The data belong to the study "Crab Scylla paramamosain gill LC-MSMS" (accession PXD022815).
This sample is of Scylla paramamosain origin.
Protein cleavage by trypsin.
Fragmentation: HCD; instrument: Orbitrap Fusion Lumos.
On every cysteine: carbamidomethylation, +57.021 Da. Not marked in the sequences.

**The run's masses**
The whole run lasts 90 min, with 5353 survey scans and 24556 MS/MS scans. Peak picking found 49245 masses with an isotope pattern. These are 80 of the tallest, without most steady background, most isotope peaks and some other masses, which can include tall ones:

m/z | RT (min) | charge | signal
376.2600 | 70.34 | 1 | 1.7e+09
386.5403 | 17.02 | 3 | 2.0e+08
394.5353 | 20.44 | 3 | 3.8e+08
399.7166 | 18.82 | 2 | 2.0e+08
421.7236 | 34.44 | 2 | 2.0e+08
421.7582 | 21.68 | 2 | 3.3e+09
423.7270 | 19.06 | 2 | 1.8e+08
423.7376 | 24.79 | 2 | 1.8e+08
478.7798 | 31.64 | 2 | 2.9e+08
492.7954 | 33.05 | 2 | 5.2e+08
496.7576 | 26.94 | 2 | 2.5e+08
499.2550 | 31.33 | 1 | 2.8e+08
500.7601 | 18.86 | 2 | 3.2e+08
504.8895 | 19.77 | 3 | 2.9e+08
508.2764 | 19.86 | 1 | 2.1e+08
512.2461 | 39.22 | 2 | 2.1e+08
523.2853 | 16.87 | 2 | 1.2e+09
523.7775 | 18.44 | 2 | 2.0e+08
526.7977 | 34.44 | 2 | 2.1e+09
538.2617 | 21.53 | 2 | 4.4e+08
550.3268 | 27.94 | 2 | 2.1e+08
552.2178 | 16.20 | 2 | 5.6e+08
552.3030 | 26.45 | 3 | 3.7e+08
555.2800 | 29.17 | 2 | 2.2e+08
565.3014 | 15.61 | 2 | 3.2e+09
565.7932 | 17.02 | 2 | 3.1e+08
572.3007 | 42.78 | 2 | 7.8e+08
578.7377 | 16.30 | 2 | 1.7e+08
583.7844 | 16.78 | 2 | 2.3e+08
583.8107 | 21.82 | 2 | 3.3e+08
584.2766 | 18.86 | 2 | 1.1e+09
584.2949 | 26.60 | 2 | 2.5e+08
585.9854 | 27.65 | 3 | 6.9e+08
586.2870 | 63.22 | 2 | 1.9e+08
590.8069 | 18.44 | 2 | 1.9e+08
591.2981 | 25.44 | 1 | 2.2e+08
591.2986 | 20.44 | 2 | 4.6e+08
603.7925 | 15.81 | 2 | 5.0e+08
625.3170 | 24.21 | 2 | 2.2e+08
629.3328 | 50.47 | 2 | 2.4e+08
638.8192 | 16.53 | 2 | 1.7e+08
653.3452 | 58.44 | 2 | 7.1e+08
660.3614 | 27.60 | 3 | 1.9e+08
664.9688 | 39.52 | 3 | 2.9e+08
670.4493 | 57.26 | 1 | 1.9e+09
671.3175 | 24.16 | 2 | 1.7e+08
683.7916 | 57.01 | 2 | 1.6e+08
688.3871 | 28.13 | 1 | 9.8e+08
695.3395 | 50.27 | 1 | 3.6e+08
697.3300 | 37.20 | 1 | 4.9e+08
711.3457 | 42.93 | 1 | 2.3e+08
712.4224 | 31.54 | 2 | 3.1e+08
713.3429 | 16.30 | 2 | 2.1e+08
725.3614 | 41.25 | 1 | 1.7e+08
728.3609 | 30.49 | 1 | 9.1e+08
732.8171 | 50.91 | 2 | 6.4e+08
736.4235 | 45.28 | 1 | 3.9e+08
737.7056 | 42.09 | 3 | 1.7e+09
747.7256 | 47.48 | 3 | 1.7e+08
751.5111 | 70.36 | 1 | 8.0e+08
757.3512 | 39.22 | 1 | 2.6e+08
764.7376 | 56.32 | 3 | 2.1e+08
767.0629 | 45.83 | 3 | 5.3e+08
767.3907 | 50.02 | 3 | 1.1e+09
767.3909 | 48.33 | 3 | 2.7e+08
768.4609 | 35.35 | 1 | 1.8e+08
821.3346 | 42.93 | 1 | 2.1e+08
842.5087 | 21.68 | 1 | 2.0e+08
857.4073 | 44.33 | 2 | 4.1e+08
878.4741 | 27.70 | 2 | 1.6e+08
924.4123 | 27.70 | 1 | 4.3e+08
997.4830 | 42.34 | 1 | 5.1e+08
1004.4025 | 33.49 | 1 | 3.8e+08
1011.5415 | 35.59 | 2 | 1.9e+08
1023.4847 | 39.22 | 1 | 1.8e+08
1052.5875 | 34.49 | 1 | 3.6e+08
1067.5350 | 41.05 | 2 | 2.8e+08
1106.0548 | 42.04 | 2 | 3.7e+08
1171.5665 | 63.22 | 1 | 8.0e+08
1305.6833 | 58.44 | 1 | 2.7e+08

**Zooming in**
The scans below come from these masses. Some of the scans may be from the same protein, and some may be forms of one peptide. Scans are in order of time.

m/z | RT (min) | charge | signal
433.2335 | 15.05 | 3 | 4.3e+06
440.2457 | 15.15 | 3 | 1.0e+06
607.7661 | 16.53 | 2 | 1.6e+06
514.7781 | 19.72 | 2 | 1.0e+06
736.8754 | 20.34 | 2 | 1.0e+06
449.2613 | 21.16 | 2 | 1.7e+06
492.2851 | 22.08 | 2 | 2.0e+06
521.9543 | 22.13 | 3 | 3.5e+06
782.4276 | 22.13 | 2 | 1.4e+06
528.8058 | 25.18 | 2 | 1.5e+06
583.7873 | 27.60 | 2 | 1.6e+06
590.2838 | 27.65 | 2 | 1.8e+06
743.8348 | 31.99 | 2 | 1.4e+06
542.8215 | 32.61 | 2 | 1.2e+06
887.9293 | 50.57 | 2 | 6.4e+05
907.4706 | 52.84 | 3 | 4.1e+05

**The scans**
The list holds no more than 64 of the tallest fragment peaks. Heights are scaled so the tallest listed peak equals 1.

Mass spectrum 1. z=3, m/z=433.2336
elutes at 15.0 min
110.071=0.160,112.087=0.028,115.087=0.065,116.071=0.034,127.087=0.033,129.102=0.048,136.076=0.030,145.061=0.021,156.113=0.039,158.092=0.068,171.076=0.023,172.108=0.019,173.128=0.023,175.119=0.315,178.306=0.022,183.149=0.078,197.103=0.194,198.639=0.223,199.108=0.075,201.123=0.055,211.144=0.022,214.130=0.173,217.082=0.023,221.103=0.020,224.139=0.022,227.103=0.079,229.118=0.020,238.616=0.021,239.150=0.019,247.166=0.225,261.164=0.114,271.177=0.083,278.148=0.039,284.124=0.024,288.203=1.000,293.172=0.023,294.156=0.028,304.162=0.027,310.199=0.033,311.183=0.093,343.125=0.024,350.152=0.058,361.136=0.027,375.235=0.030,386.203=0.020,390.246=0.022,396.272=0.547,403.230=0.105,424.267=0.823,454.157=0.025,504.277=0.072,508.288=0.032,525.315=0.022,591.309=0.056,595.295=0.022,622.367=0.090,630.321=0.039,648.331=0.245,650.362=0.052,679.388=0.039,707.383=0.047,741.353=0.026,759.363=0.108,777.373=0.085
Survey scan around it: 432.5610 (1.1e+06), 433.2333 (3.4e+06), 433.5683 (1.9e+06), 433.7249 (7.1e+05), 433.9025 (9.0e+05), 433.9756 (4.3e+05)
Peaks accounted for: y1 +R = 175.119, y2 +I = 288.203, y3 +D = 403.230, y4 +T = 504.277, y5 +S = 591.309, y6 +G = 648.331, y7 +E = 777.373, b2 +GR = 214.130, b3 +P = 311.183, b4 +L = 424.267, b5++ +P = 261.164, b6 +E = 650.362, b7 +G = 707.383, y1-NH3 = 158.092, y2-NH3 = 271.177, y3-NH3 = 386.203, y6-H2O = 630.321, y7-H2O = 759.363, b2-NH3 = 197.103, b3-H2O = 293.172, b3-NH3 = 294.156, a4 = 396.272, a6 = 622.367, a7 = 679.388, GS internal = 145.061, PL-CO internal = 183.149, PE-CO internal = 199.108, DI-CO internal = 201.123, PL internal = 211.144, TD internal = 217.082, PE internal = 227.103, DI internal = 229.118, PEG internal = 284.124, GSTD internal = 361.136, immonium R-NH3 = 112.087
Leading candidate: GRPLPEGSTDIR
Confidence in the match: high
Protein: Basement membrane-specific heparan sulfate proteoglycan core protein-like (O3P69_003489, A0AAW0UHW4)

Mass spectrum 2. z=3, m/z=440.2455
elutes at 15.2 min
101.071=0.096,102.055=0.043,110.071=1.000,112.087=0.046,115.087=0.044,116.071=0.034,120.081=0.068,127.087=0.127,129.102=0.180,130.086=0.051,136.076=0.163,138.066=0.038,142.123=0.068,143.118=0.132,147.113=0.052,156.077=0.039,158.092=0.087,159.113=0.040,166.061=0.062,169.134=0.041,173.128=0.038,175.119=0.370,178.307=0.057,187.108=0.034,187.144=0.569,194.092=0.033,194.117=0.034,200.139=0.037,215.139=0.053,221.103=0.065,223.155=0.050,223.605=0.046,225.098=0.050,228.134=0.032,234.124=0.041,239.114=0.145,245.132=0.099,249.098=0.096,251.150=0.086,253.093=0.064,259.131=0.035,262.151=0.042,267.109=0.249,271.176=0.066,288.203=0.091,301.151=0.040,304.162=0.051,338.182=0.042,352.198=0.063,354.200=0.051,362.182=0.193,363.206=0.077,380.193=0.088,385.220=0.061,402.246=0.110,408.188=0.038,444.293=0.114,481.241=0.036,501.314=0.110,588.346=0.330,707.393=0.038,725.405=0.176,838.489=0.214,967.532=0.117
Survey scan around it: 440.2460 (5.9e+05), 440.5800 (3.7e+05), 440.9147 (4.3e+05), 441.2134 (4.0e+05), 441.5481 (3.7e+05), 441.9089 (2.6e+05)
Peaks accounted for: y1 +R = 175.119, y2 +L = 288.203, y3 +N = 402.246, y4 +V = 501.314, y5 +S = 588.346, y6 +H = 725.405, y6++ = 363.206, y7 +L = 838.489, y8 +E = 967.532, b2 +TI = 215.139, b3 +H = 352.198, b4 +E = 481.241, y1-NH3 = 158.092, y2-NH3 = 271.176, y3-NH3 = 385.220, y6-H2O = 707.393, y6-H2O++ = 354.200, a2 = 187.144, SV-CO internal = 159.113, SV internal = 187.108, NL-CO internal = 200.139, IH-CO internal = 223.155, HS internal = 225.098, NL internal = 228.134, HE-CO internal = 239.114, HE-H2O internal = 249.098, IH internal = 251.150, HE internal = 267.109, SVN internal = 301.151, LHS internal = 338.182, IHE-H2O internal = 362.182, IHE internal = 380.193, immonium E = 102.055, immonium H = 110.071, immonium R-NH3 = 112.087
Leading candidate: TIHELHSVNLR
Confidence in the match: high
Protein: Alcohol acetyltransferase (O3P69_013112, A0AAW0U1R3)

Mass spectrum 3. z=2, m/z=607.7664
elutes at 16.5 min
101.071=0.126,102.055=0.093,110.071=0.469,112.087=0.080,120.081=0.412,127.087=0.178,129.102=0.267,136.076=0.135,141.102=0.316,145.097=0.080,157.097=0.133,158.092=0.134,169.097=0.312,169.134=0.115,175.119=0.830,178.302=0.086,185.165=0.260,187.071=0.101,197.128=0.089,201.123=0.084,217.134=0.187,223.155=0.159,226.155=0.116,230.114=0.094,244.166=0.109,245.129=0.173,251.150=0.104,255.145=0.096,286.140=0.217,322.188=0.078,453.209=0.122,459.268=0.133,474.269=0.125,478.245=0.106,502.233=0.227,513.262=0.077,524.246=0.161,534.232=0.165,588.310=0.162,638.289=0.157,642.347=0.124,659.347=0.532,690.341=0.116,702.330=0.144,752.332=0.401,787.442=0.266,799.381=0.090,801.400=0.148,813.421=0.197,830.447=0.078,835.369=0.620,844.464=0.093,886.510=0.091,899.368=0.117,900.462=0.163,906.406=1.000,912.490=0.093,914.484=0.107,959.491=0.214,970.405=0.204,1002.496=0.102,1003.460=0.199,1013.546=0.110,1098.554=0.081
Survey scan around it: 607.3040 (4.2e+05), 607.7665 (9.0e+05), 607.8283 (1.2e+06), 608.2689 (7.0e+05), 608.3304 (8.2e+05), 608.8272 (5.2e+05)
Peaks accounted for: y1 +R = 175.119, y3 +YD = 453.209, y4 +A = 524.246, y5 +N = 638.289, y6 +N = 752.332, y7 +M[Oxidation] = 899.368, y8 +A = 970.405, y9++ +P = 534.232, b2 +FP = 245.129, y1-NH3 = 158.092, y7-CH4SO = 835.369, y8-CH4SO = 906.406, y9-CH4SO = 1003.460, y9-CH4SO++ = 502.233, a2 = 217.134, immonium R-NH3 = 112.087, immonium F = 120.081, immonium Y = 136.076
Leading candidate: FPAM[Oxidation]NNAYDR
Confidence in the match: high
Protein: Purine nucleoside phosphorylase (O3P69_009909, A0AAW0SMN3)

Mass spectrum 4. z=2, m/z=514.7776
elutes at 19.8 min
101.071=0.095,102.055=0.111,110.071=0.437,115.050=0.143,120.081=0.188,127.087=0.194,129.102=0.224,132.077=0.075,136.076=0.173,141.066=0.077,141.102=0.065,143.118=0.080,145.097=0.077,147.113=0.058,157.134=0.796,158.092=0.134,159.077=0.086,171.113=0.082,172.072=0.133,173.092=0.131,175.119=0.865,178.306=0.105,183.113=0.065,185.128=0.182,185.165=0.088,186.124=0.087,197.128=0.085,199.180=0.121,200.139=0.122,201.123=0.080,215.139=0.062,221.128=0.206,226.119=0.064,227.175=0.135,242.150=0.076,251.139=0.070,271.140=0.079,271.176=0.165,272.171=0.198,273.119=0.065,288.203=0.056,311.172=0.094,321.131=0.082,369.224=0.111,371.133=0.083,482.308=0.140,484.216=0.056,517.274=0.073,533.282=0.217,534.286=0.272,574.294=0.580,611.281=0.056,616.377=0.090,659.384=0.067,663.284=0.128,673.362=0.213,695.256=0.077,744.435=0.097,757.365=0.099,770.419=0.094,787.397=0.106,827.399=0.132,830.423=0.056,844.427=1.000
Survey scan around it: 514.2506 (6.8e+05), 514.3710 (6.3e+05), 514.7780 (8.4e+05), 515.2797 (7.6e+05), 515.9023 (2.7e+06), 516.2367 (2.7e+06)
Peaks accounted for: y1 +R = 175.119, y4 +NLD = 517.274, y5 +G = 574.294, y6 +V = 673.362, y8 +GN = 844.427, b2 +AI = 185.128, b3 +G = 242.150, y1-NH3 = 158.092, y2-NH3 = 273.119, y8-NH3 = 827.399, a2 = 157.134, IG-CO internal = 143.118, IG internal = 171.113, GN internal = 172.072, GNV internal = 271.140
Leading candidate: AIGNVGNLDR
Confidence in the match: high
Protein: Alcohol acetyltransferase (O3P69_013112, A0AAW0U1R3)

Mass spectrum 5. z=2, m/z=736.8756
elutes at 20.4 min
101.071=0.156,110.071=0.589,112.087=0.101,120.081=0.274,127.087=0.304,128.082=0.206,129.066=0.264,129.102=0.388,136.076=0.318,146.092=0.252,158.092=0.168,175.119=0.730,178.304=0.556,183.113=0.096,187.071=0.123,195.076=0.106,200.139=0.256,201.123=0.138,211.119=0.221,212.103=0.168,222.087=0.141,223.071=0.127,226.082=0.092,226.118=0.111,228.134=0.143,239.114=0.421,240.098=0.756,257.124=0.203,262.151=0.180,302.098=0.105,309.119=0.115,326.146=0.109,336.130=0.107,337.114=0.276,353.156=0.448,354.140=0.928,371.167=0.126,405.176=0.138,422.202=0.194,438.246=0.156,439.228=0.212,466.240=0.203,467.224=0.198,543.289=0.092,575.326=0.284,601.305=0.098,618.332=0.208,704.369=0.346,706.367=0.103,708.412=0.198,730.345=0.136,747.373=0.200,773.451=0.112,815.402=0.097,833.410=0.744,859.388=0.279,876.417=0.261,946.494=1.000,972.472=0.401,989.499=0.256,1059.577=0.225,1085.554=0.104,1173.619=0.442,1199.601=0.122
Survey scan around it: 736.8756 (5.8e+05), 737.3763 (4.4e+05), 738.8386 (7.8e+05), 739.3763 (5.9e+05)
Peaks accounted for: y1 +R = 175.119, y2 +S = 262.151, y5 +ANK[Carbamyl] = 618.332, y6 +E = 747.373, y7 +E = 876.417, y8 +I = 989.499, b2 +QQ = 257.124, b3 +N = 371.167, y1-NH3 = 158.092, y5-NH3 = 601.305, y6-NH3 = 730.345, y7-NH3 = 859.388, y8-NH3 = 972.472, y9-NH3 = 1085.554, y10-NH3 = 1199.601, b2-H2O = 239.114, b2-NH3 = 240.098, b3-H2O = 353.156, b3-NH3 = 354.140, b4-H2O = 466.240, b4-NH3 = 467.224, a1 = 101.071, NI-CO internal = 200.139, NI internal = 228.134, immonium R-NH3 = 112.087
Leading candidate: QQNIIEEANK[Carbamyl]SR
Confidence in the match: medium
Protein: Alcohol acetyltransferase (O3P69_013112, A0AAW0U1R3), if the peptide is right

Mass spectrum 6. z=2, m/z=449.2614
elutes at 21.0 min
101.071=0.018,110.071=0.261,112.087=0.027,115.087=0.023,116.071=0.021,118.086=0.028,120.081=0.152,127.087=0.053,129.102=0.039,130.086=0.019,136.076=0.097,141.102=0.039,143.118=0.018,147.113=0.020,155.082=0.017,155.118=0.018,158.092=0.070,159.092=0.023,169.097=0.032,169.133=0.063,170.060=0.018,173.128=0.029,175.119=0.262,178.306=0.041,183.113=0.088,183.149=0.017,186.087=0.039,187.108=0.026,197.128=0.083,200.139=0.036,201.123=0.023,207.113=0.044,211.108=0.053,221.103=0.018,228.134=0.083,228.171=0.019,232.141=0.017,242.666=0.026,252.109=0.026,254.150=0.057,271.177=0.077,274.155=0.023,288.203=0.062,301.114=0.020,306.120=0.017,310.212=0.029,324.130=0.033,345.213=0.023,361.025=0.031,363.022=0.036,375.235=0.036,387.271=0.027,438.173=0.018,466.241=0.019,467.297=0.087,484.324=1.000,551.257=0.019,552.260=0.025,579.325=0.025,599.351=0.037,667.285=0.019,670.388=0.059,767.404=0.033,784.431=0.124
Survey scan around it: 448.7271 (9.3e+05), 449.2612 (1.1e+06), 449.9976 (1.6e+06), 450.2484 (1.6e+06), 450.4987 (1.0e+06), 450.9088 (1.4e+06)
Peaks accounted for: y1 +R = 175.119, y2 +L = 288.203, y3 +V = 387.271, y4 +P = 484.324, y4++ = 242.666, y5 +D = 599.351, y6 +A = 670.388, y7 +N = 784.431, b2 +IN = 228.134, y1-NH3 = 158.092, y4-NH3 = 467.297, y7-NH3 = 767.404, b2-NH3 = 211.108, a2 = 200.139, a3 = 271.177, PV-CO internal = 169.133, NA internal = 186.087, PV internal = 197.128, NAD internal = 301.114, PVL internal = 310.212, immonium R-NH3 = 112.087
Leading candidate: INADPVLR
Confidence in the match: high
Protein: Juvenile hormone binding protein 2 (JHBP2, A0A856NVJ5)

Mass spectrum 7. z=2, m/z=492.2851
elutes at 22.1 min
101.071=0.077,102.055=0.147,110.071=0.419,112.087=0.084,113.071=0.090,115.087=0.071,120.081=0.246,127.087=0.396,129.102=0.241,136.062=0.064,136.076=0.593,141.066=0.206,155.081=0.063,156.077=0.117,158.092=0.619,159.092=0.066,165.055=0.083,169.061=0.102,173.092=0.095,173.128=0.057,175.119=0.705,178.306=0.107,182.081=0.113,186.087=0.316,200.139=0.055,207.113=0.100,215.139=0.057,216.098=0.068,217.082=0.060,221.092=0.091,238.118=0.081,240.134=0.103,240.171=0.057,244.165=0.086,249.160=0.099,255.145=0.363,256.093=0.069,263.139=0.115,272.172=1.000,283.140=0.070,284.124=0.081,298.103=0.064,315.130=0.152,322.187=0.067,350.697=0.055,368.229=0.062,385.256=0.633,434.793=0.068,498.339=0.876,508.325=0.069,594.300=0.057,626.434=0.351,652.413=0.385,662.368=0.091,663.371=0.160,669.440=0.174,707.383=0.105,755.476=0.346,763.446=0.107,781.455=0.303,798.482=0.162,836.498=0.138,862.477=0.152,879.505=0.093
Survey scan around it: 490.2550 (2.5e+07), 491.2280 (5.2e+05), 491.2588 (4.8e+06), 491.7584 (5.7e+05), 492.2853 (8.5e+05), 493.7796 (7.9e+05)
Peaks accounted for: y1 +R = 175.119, y2 +P = 272.172, y3 +I = 385.256, y4 +L = 498.339, y5 +K[Carbamyl] = 669.440, y6 +E = 798.482, b2 +NA = 186.087, b3 +E = 315.130, y2-NH3 = 255.145, y3-NH3 = 368.229, y5-NH3 = 652.413, y6-NH3 = 781.455, b2-NH3 = 169.061, b3-NH3 = 298.103, a2 = 158.092, immonium E = 102.055, immonium R-NH3 = 112.087
Leading candidate: NAEK[Carbamyl]LIPR
Confidence in the match: fairly high
Protein: Alcohol acetyltransferase (O3P69_013112, A0AAW0U1R3)

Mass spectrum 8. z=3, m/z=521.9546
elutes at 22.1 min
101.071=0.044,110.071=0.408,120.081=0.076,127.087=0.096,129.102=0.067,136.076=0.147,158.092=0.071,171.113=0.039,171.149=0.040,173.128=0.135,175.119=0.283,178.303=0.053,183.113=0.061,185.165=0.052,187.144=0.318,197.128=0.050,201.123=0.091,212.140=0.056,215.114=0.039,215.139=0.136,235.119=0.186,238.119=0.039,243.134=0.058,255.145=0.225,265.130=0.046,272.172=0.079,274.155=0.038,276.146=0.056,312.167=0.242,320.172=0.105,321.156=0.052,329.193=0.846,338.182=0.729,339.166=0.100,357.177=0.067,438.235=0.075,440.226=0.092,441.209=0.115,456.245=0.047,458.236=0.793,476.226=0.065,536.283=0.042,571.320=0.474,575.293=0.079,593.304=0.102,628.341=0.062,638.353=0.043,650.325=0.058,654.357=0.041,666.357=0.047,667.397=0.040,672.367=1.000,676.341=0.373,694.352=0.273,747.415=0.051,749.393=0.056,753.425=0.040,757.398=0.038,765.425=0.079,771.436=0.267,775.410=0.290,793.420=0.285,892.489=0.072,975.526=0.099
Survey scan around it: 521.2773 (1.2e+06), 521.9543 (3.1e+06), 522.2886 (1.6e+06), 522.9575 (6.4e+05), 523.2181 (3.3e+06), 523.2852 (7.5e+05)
Peaks accounted for: y1 +R = 175.119, y2 +P = 272.172, y3 +G = 329.193, y4 +E = 458.236, y5 +I = 571.320, y6 +T = 672.367, y7 +V = 771.436, b2 +TV = 201.123, b3 +H = 338.182, b5 +PT = 536.283, b6 +G = 593.304, b7 +T = 694.352, b8 +V = 793.420, b9 +V = 892.489, y1-NH3 = 158.092, y2-NH3 = 255.145, y3-NH3 = 312.167, y4-H2O = 440.226, y4-NH3 = 441.209, y6-H2O = 654.357, y7-H2O = 753.425, b2-H2O = 183.113, b3-H2O = 320.172, b6-H2O = 575.293, b7-H2O = 676.341, b8-H2O = 775.410, b10-H2O = 975.526, a2 = 173.128, a7 = 666.357, a8 = 765.425, TI-CO internal = 187.144, TI-H2O internal = 197.128, TI internal = 215.139, HP internal = 235.119, IE internal = 243.134, PTGT internal = 357.177, PTGTV internal = 456.245, immonium H = 110.071
Leading candidate: TVHPTGTVVTIEGPR
Confidence in the match: high
Protein: S-methyl-5'-thioadenosine phosphorylase (O3P69_008854, A0AAW0TNR8)

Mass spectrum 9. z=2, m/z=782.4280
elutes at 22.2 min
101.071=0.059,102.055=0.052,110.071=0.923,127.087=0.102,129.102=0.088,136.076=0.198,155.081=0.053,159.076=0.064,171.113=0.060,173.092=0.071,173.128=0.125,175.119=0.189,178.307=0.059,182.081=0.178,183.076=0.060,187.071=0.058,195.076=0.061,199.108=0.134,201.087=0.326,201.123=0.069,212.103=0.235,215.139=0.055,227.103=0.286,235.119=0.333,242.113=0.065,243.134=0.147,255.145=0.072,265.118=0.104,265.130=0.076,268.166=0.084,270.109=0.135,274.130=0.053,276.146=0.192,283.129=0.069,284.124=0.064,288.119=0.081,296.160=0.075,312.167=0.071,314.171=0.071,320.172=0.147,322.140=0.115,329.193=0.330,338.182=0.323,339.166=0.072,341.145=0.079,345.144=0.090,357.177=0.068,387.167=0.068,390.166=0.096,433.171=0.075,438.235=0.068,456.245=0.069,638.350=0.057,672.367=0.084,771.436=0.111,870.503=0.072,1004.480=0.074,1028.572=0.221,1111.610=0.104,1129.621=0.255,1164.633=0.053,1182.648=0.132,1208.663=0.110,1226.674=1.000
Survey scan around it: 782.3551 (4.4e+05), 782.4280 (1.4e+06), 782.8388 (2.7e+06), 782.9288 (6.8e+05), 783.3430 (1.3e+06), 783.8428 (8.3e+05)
Same neutral mass as scan 8, at another charge and at about the same time. The peaks in common include that scan's b2, b3, y1, y3, y6 and y7.
Peaks accounted for: y1 +R = 175.119, y3 +GP = 329.193, y6 +TIE = 672.367, y7 +V = 771.436, y8 +V = 870.503, y10 +GT = 1028.572, y11 +T = 1129.621, y12 +P = 1226.674, b2 +TV = 201.123, b3 +H = 338.182, y2-NH3 = 255.145, y3-NH3 = 312.167, y11-H2O = 1111.610, y12-H2O = 1208.663, b3-H2O = 320.172, a2 = 173.128, GP-CO internal = 127.087, GP internal = 155.081, TG internal = 159.076, PT-CO internal = 171.113, EG internal = 187.071, PT internal = 199.108, TI internal = 215.139, HP internal = 235.119, IE internal = 243.134, EGP internal = 284.124, PTGT internal = 357.177, PTGTV internal = 456.245, immonium E = 102.055, immonium H = 110.071
Leading candidate: TVHPTGTVVTIEGPR
Confidence in the match: high
Protein: S-methyl-5'-thioadenosine phosphorylase (O3P69_008854, A0AAW0TNR8)

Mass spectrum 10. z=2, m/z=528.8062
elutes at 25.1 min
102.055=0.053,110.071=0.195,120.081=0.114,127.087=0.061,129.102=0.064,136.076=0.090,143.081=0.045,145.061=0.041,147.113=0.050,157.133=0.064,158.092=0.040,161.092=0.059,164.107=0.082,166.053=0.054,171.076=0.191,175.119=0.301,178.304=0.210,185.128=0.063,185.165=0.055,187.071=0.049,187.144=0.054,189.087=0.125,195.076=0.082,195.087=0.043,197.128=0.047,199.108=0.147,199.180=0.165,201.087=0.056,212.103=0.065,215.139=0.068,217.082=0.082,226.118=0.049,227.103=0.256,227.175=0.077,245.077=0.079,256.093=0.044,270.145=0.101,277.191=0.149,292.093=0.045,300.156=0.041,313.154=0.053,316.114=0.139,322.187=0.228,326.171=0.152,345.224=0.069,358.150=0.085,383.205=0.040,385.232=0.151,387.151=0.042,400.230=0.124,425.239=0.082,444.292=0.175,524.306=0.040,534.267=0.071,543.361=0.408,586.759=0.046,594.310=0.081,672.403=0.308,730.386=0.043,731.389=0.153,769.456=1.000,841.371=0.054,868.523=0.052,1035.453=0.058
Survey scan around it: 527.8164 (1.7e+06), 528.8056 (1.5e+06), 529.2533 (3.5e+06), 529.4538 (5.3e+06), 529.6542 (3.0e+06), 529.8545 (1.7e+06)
Peaks accounted for: y1 +R = 175.119, y3 +VA = 345.224, y4 +V = 444.292, y5 +V = 543.361, y6 +E = 672.403, y7 +P = 769.456, y7++ = 385.232, y8 +V = 868.523, b2 +ST = 189.087, y1-NH3 = 158.092, b2-H2O = 171.076, b3-H2O = 270.145, a2 = 161.092, VP internal = 197.128, PE-CO internal = 199.108, PE internal = 227.103, VPE internal = 326.171, VPEV internal = 425.239, PEVVV internal = 524.306, immonium E = 102.055
Leading candidate: STVPEVVVAR
Confidence in the match: high
Protein: Purine nucleoside phosphorylase (O3P69_009909, A0AAW0SMN3)

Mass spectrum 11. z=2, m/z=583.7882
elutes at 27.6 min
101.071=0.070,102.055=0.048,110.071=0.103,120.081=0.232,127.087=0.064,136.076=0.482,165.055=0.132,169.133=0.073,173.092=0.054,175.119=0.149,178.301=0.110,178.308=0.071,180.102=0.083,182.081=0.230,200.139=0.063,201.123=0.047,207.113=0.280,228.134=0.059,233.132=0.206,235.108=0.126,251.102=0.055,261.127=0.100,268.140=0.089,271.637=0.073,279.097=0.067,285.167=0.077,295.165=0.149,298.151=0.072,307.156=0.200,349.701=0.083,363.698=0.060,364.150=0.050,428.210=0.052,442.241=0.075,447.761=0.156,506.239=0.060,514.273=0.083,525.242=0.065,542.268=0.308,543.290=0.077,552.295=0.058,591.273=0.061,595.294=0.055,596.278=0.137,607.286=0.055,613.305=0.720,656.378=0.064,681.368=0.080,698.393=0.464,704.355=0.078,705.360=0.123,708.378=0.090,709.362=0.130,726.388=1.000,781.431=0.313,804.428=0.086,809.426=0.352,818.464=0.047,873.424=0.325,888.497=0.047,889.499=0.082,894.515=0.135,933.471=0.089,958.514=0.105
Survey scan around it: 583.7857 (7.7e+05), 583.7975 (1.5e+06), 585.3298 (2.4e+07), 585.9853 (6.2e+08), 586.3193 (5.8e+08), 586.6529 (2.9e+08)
Peaks accounted for: y1 +R = 175.119, y5 = 591.273, y6 +I = 704.355, b2 +SF = 235.108, b3 +E = 364.150, a2 = 207.113, immonium E = 102.055, immonium F = 120.081
Leading candidate: SFEVIEESAR
Confidence in the match: medium
Protein: Purine nucleoside phosphorylase (O3P69_009909, A0AAW0SMN3), if the peptide is right

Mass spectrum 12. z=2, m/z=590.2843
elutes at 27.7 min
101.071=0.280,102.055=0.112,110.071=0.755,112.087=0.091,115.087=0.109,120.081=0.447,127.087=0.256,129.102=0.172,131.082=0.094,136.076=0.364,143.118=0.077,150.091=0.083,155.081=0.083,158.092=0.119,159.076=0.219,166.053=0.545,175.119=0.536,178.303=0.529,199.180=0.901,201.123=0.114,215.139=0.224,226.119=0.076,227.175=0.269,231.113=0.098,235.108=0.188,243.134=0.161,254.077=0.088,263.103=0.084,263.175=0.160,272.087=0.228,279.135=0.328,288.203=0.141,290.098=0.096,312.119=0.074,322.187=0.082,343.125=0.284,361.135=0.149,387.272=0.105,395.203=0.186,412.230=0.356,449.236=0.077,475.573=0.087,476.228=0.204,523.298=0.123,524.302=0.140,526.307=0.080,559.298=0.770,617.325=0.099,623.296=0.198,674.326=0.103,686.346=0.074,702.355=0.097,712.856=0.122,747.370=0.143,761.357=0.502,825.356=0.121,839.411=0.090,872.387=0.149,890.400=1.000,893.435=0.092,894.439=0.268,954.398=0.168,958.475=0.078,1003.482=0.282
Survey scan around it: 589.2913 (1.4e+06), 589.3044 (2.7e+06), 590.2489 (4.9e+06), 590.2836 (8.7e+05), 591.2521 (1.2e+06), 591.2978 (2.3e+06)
Peaks accounted for: y1 +R = 175.119, y2 +L = 288.203, y3 +V = 387.272, y5 +DD = 617.325, y7 +FE = 893.435, b2 +TG = 159.076, y1-NH3 = 158.092, y8-H2O = 1003.482, a2 = 131.082, immonium Q = 101.071, immonium E = 102.055, immonium R-NH3 = 112.087, immonium F = 120.081
Leading candidate: TGQFEDDVLR
Confidence in the match: fairly high
Protein: Mannan endo-1,4-beta-mannosidase (O3P69_003286, A0AAW0UK19)

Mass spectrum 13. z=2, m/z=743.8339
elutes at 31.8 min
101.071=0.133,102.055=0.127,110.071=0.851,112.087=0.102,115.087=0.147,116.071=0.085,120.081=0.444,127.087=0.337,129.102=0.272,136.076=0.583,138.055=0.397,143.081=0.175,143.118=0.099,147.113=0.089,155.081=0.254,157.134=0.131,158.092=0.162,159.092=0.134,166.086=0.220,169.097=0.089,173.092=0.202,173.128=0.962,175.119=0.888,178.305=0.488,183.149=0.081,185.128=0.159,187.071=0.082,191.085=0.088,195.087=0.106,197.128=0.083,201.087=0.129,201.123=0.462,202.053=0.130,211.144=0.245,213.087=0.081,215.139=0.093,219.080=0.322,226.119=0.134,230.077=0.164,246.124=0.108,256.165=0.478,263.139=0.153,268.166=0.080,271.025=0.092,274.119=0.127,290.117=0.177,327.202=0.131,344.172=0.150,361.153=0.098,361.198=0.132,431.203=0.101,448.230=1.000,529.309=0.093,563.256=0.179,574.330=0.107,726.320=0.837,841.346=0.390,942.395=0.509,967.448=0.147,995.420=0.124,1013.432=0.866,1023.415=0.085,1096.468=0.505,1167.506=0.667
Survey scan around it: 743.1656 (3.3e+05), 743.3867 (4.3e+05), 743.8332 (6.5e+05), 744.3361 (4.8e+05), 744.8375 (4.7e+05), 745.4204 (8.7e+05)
Peaks accounted for: y1 +R = 175.119, y2 +W = 361.198, y3 +S = 448.230, y4 +D = 563.256, y5 +Y = 726.320, y6 +D = 841.346, y7 +T = 942.395, y8 +A = 1013.432, b2 +AA = 143.081, b3 +I = 256.165, b4 +A = 327.202, y1-NH3 = 158.092, y2-NH3 = 344.172, y3-NH3 = 431.203, y8-H2O = 995.420, y9-CH4SO = 1096.468, y10-CH4SO = 1167.506, a2 = 115.087, AT-H2O internal = 155.081, AI-CO internal = 157.134, AT internal = 173.092, AI internal = 185.128, AM[Oxidation]-CO internal = 191.085, AM[Oxidation] internal = 219.080, SW-CO internal = 246.124, SW internal = 274.119, AM[Oxidation]A internal = 290.117, immonium R-NH3 = 112.087, immonium Y = 136.076, immonium W = 159.092
Leading candidate: AAIAM[Oxidation]ATDYDSWR
Confidence in the match: high
Protein: S-methyl-5'-thioadenosine phosphorylase (O3P69_008854, A0AAW0TNR8)

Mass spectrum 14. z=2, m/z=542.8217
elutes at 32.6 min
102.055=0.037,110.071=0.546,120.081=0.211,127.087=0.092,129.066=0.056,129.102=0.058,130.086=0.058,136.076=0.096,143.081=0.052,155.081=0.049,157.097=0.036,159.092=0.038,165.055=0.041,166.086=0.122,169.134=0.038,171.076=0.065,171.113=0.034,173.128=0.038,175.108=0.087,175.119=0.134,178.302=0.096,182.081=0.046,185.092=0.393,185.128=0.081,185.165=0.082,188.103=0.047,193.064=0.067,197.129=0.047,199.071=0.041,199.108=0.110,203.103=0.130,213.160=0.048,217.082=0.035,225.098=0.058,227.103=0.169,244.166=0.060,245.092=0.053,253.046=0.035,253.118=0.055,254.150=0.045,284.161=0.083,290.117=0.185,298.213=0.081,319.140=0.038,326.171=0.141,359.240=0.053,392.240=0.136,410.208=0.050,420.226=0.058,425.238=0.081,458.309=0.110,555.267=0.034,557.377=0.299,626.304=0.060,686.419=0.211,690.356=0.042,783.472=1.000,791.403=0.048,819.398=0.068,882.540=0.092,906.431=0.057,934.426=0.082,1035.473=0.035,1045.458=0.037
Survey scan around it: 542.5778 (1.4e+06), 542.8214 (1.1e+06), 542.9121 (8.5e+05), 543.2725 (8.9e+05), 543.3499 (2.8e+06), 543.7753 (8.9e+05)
Peaks accounted for: y1 +R = 175.119, y3 +LA = 359.240, y4 +V = 458.309, y5 +V = 557.377, y6 +E = 686.419, y7 +P = 783.472, y7++ = 392.240, y8 +V = 882.540, b2 +TT = 203.103, b2-H2O = 185.092, b3-H2O = 284.161, a2 = 175.108, VP-CO internal = 169.134, LA internal = 185.128, VL-CO internal = 185.165, VP internal = 197.129, PE-CO internal = 199.108, VL internal = 213.160, PE internal = 227.103, VPE internal = 326.171, VPEV internal = 425.238, immonium E = 102.055
Leading candidate: TTVPEVVLAR
Confidence in the match: high
Protein: S-methyl-5'-thioadenosine phosphorylase (O3P69_008854, A0AAW0TNR8)

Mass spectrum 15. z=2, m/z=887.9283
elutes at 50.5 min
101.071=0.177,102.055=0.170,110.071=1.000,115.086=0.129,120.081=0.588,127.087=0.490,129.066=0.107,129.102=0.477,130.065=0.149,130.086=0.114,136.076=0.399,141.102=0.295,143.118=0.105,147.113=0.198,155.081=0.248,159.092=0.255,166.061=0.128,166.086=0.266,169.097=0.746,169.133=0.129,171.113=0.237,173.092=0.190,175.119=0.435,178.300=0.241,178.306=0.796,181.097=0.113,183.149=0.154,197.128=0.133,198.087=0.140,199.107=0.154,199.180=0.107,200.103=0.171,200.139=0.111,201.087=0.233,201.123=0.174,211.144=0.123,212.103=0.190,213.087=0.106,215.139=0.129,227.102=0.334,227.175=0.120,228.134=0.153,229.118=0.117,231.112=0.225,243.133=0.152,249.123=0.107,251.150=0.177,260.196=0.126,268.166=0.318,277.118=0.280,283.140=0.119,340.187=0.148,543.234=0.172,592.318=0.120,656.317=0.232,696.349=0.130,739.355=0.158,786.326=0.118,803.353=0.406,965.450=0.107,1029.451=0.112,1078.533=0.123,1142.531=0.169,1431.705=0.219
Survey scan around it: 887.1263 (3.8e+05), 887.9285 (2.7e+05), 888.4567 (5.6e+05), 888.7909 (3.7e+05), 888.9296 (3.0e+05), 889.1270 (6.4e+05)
Peaks accounted for: y1 +R = 175.119, y11 = 1431.705, b2-H2O = 198.087, immonium Q = 101.071, immonium E = 102.055, immonium F = 120.081, immonium W = 159.092
Leading candidate: NTQPENFENIWNLR
Confidence in the match: very low
Protein: Sulfite oxidase (O3P69_018271, A0AAW0TIW0), if the peptide is right

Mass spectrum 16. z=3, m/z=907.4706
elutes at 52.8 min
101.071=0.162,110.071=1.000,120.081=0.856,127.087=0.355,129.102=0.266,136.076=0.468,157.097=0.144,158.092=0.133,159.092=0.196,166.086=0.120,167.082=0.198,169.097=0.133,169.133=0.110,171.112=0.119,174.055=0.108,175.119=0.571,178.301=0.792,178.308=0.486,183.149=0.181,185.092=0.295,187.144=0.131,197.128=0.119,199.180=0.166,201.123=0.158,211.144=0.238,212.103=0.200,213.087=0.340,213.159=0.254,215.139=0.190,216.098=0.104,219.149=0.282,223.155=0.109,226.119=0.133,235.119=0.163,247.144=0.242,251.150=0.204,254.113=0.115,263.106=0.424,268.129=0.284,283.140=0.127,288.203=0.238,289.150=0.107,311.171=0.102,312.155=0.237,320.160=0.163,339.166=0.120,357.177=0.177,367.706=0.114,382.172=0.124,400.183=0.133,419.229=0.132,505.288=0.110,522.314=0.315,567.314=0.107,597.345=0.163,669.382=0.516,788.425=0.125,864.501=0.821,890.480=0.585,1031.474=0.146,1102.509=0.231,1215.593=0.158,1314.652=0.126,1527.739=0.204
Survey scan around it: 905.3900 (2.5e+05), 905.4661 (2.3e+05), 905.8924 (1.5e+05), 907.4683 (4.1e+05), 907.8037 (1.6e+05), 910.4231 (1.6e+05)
Peaks accounted for: y1 +R = 175.119, y2 +I = 288.203, y4 +PH = 522.314, y5 +F = 669.382, y8 +SCD = 1031.474, y9 +A = 1102.509, y10 +I = 1215.593, y11 +V = 1314.652, y1-NH3 = 158.092, y4-NH3 = 505.288, a2 = 199.180, PDV internal = 312.155, PSTA internal = 357.177, PSSQ internal = 400.183, PSTAPL internal = 567.314, immonium Q = 101.071, immonium H = 110.071, immonium F = 120.081
Leading candidate: LLPSTAPLPSSQPDVIASCDFPHIR via the M+2 peak
Confidence in the match: fairly high
Protein: Alcohol acetyltransferase (O3P69_013112, A0AAW0U1R3)

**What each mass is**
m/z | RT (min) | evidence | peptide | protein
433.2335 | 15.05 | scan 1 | GRPLPEGSTDIR | Basement membrane-specific heparan sulfate proteoglycan core protein-like (A0AAW0UHW4)
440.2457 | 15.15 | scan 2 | TIHELHSVNLR | Alcohol acetyltransferase (A0AAW0U1R3)
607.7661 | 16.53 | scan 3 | FPAM[Oxidation]NNAYDR | Purine nucleoside phosphorylase (A0AAW0SMN3)
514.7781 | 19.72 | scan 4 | AIGNVGNLDR | Alcohol acetyltransferase (A0AAW0U1R3)
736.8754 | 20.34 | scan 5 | QQNIIEEANK[Carbamyl]SR (uncertain) | Alcohol acetyltransferase (A0AAW0U1R3), if the peptide is right
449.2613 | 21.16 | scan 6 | INADPVLR | JHBP2
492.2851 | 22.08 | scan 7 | NAEK[Carbamyl]LIPR | Alcohol acetyltransferase (A0AAW0U1R3)
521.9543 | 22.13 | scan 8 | TVHPTGTVVTIEGPR | S-methyl-5'-thioadenosine phosphorylase (A0AAW0TNR8)
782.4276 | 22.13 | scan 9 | TVHPTGTVVTIEGPR | S-methyl-5'-thioadenosine phosphorylase (A0AAW0TNR8)
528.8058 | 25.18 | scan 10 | STVPEVVVAR | Purine nucleoside phosphorylase (A0AAW0SMN3)
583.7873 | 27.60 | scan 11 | SFEVIEESAR (uncertain) | Purine nucleoside phosphorylase (A0AAW0SMN3), if the peptide is right
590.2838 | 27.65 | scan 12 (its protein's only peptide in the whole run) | TGQFEDDVLR | Mannan endo-1,4-beta-mannosidase (A0AAW0UK19) (rests on one peptide)
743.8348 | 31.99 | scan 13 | AAIAM[Oxidation]ATDYDSWR | S-methyl-5'-thioadenosine phosphorylase (A0AAW0TNR8)
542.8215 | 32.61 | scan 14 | TTVPEVVLAR | S-methyl-5'-thioadenosine phosphorylase (A0AAW0TNR8)
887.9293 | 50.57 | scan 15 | NTQPENFENIWNLR (only a guess) | Sulfite oxidase (A0AAW0TIW0), if the peptide is right
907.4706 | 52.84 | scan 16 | LLPSTAPLPSSQPDVIASCDFPHIR via the M+2 peak | Alcohol acetyltransferase (A0AAW0U1R3)

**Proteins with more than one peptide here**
- Scans 2, 4, 7 and 16: 4 peptides of Alcohol acetyltransferase (O3P69_013112, A0AAW0U1R3). These scans cover residues 117-141, 222-229, 294-304 and 384-393 of its 462 residues. Scan 5 may belong here too.
- Scans 3 and 10: 2 peptides of Purine nucleoside phosphorylase (O3P69_009909, A0AAW0SMN3). These scans cover residues 236-245 and 297-306 of its 385 residues. Scan 11 may belong here too.
- Scans 8, 9, 13 and 14: 3 peptides of S-methyl-5'-thioadenosine phosphorylase (O3P69_008854, A0AAW0TNR8). These scans cover residues 156-170, 191-200 and 207-219 of its 461 residues.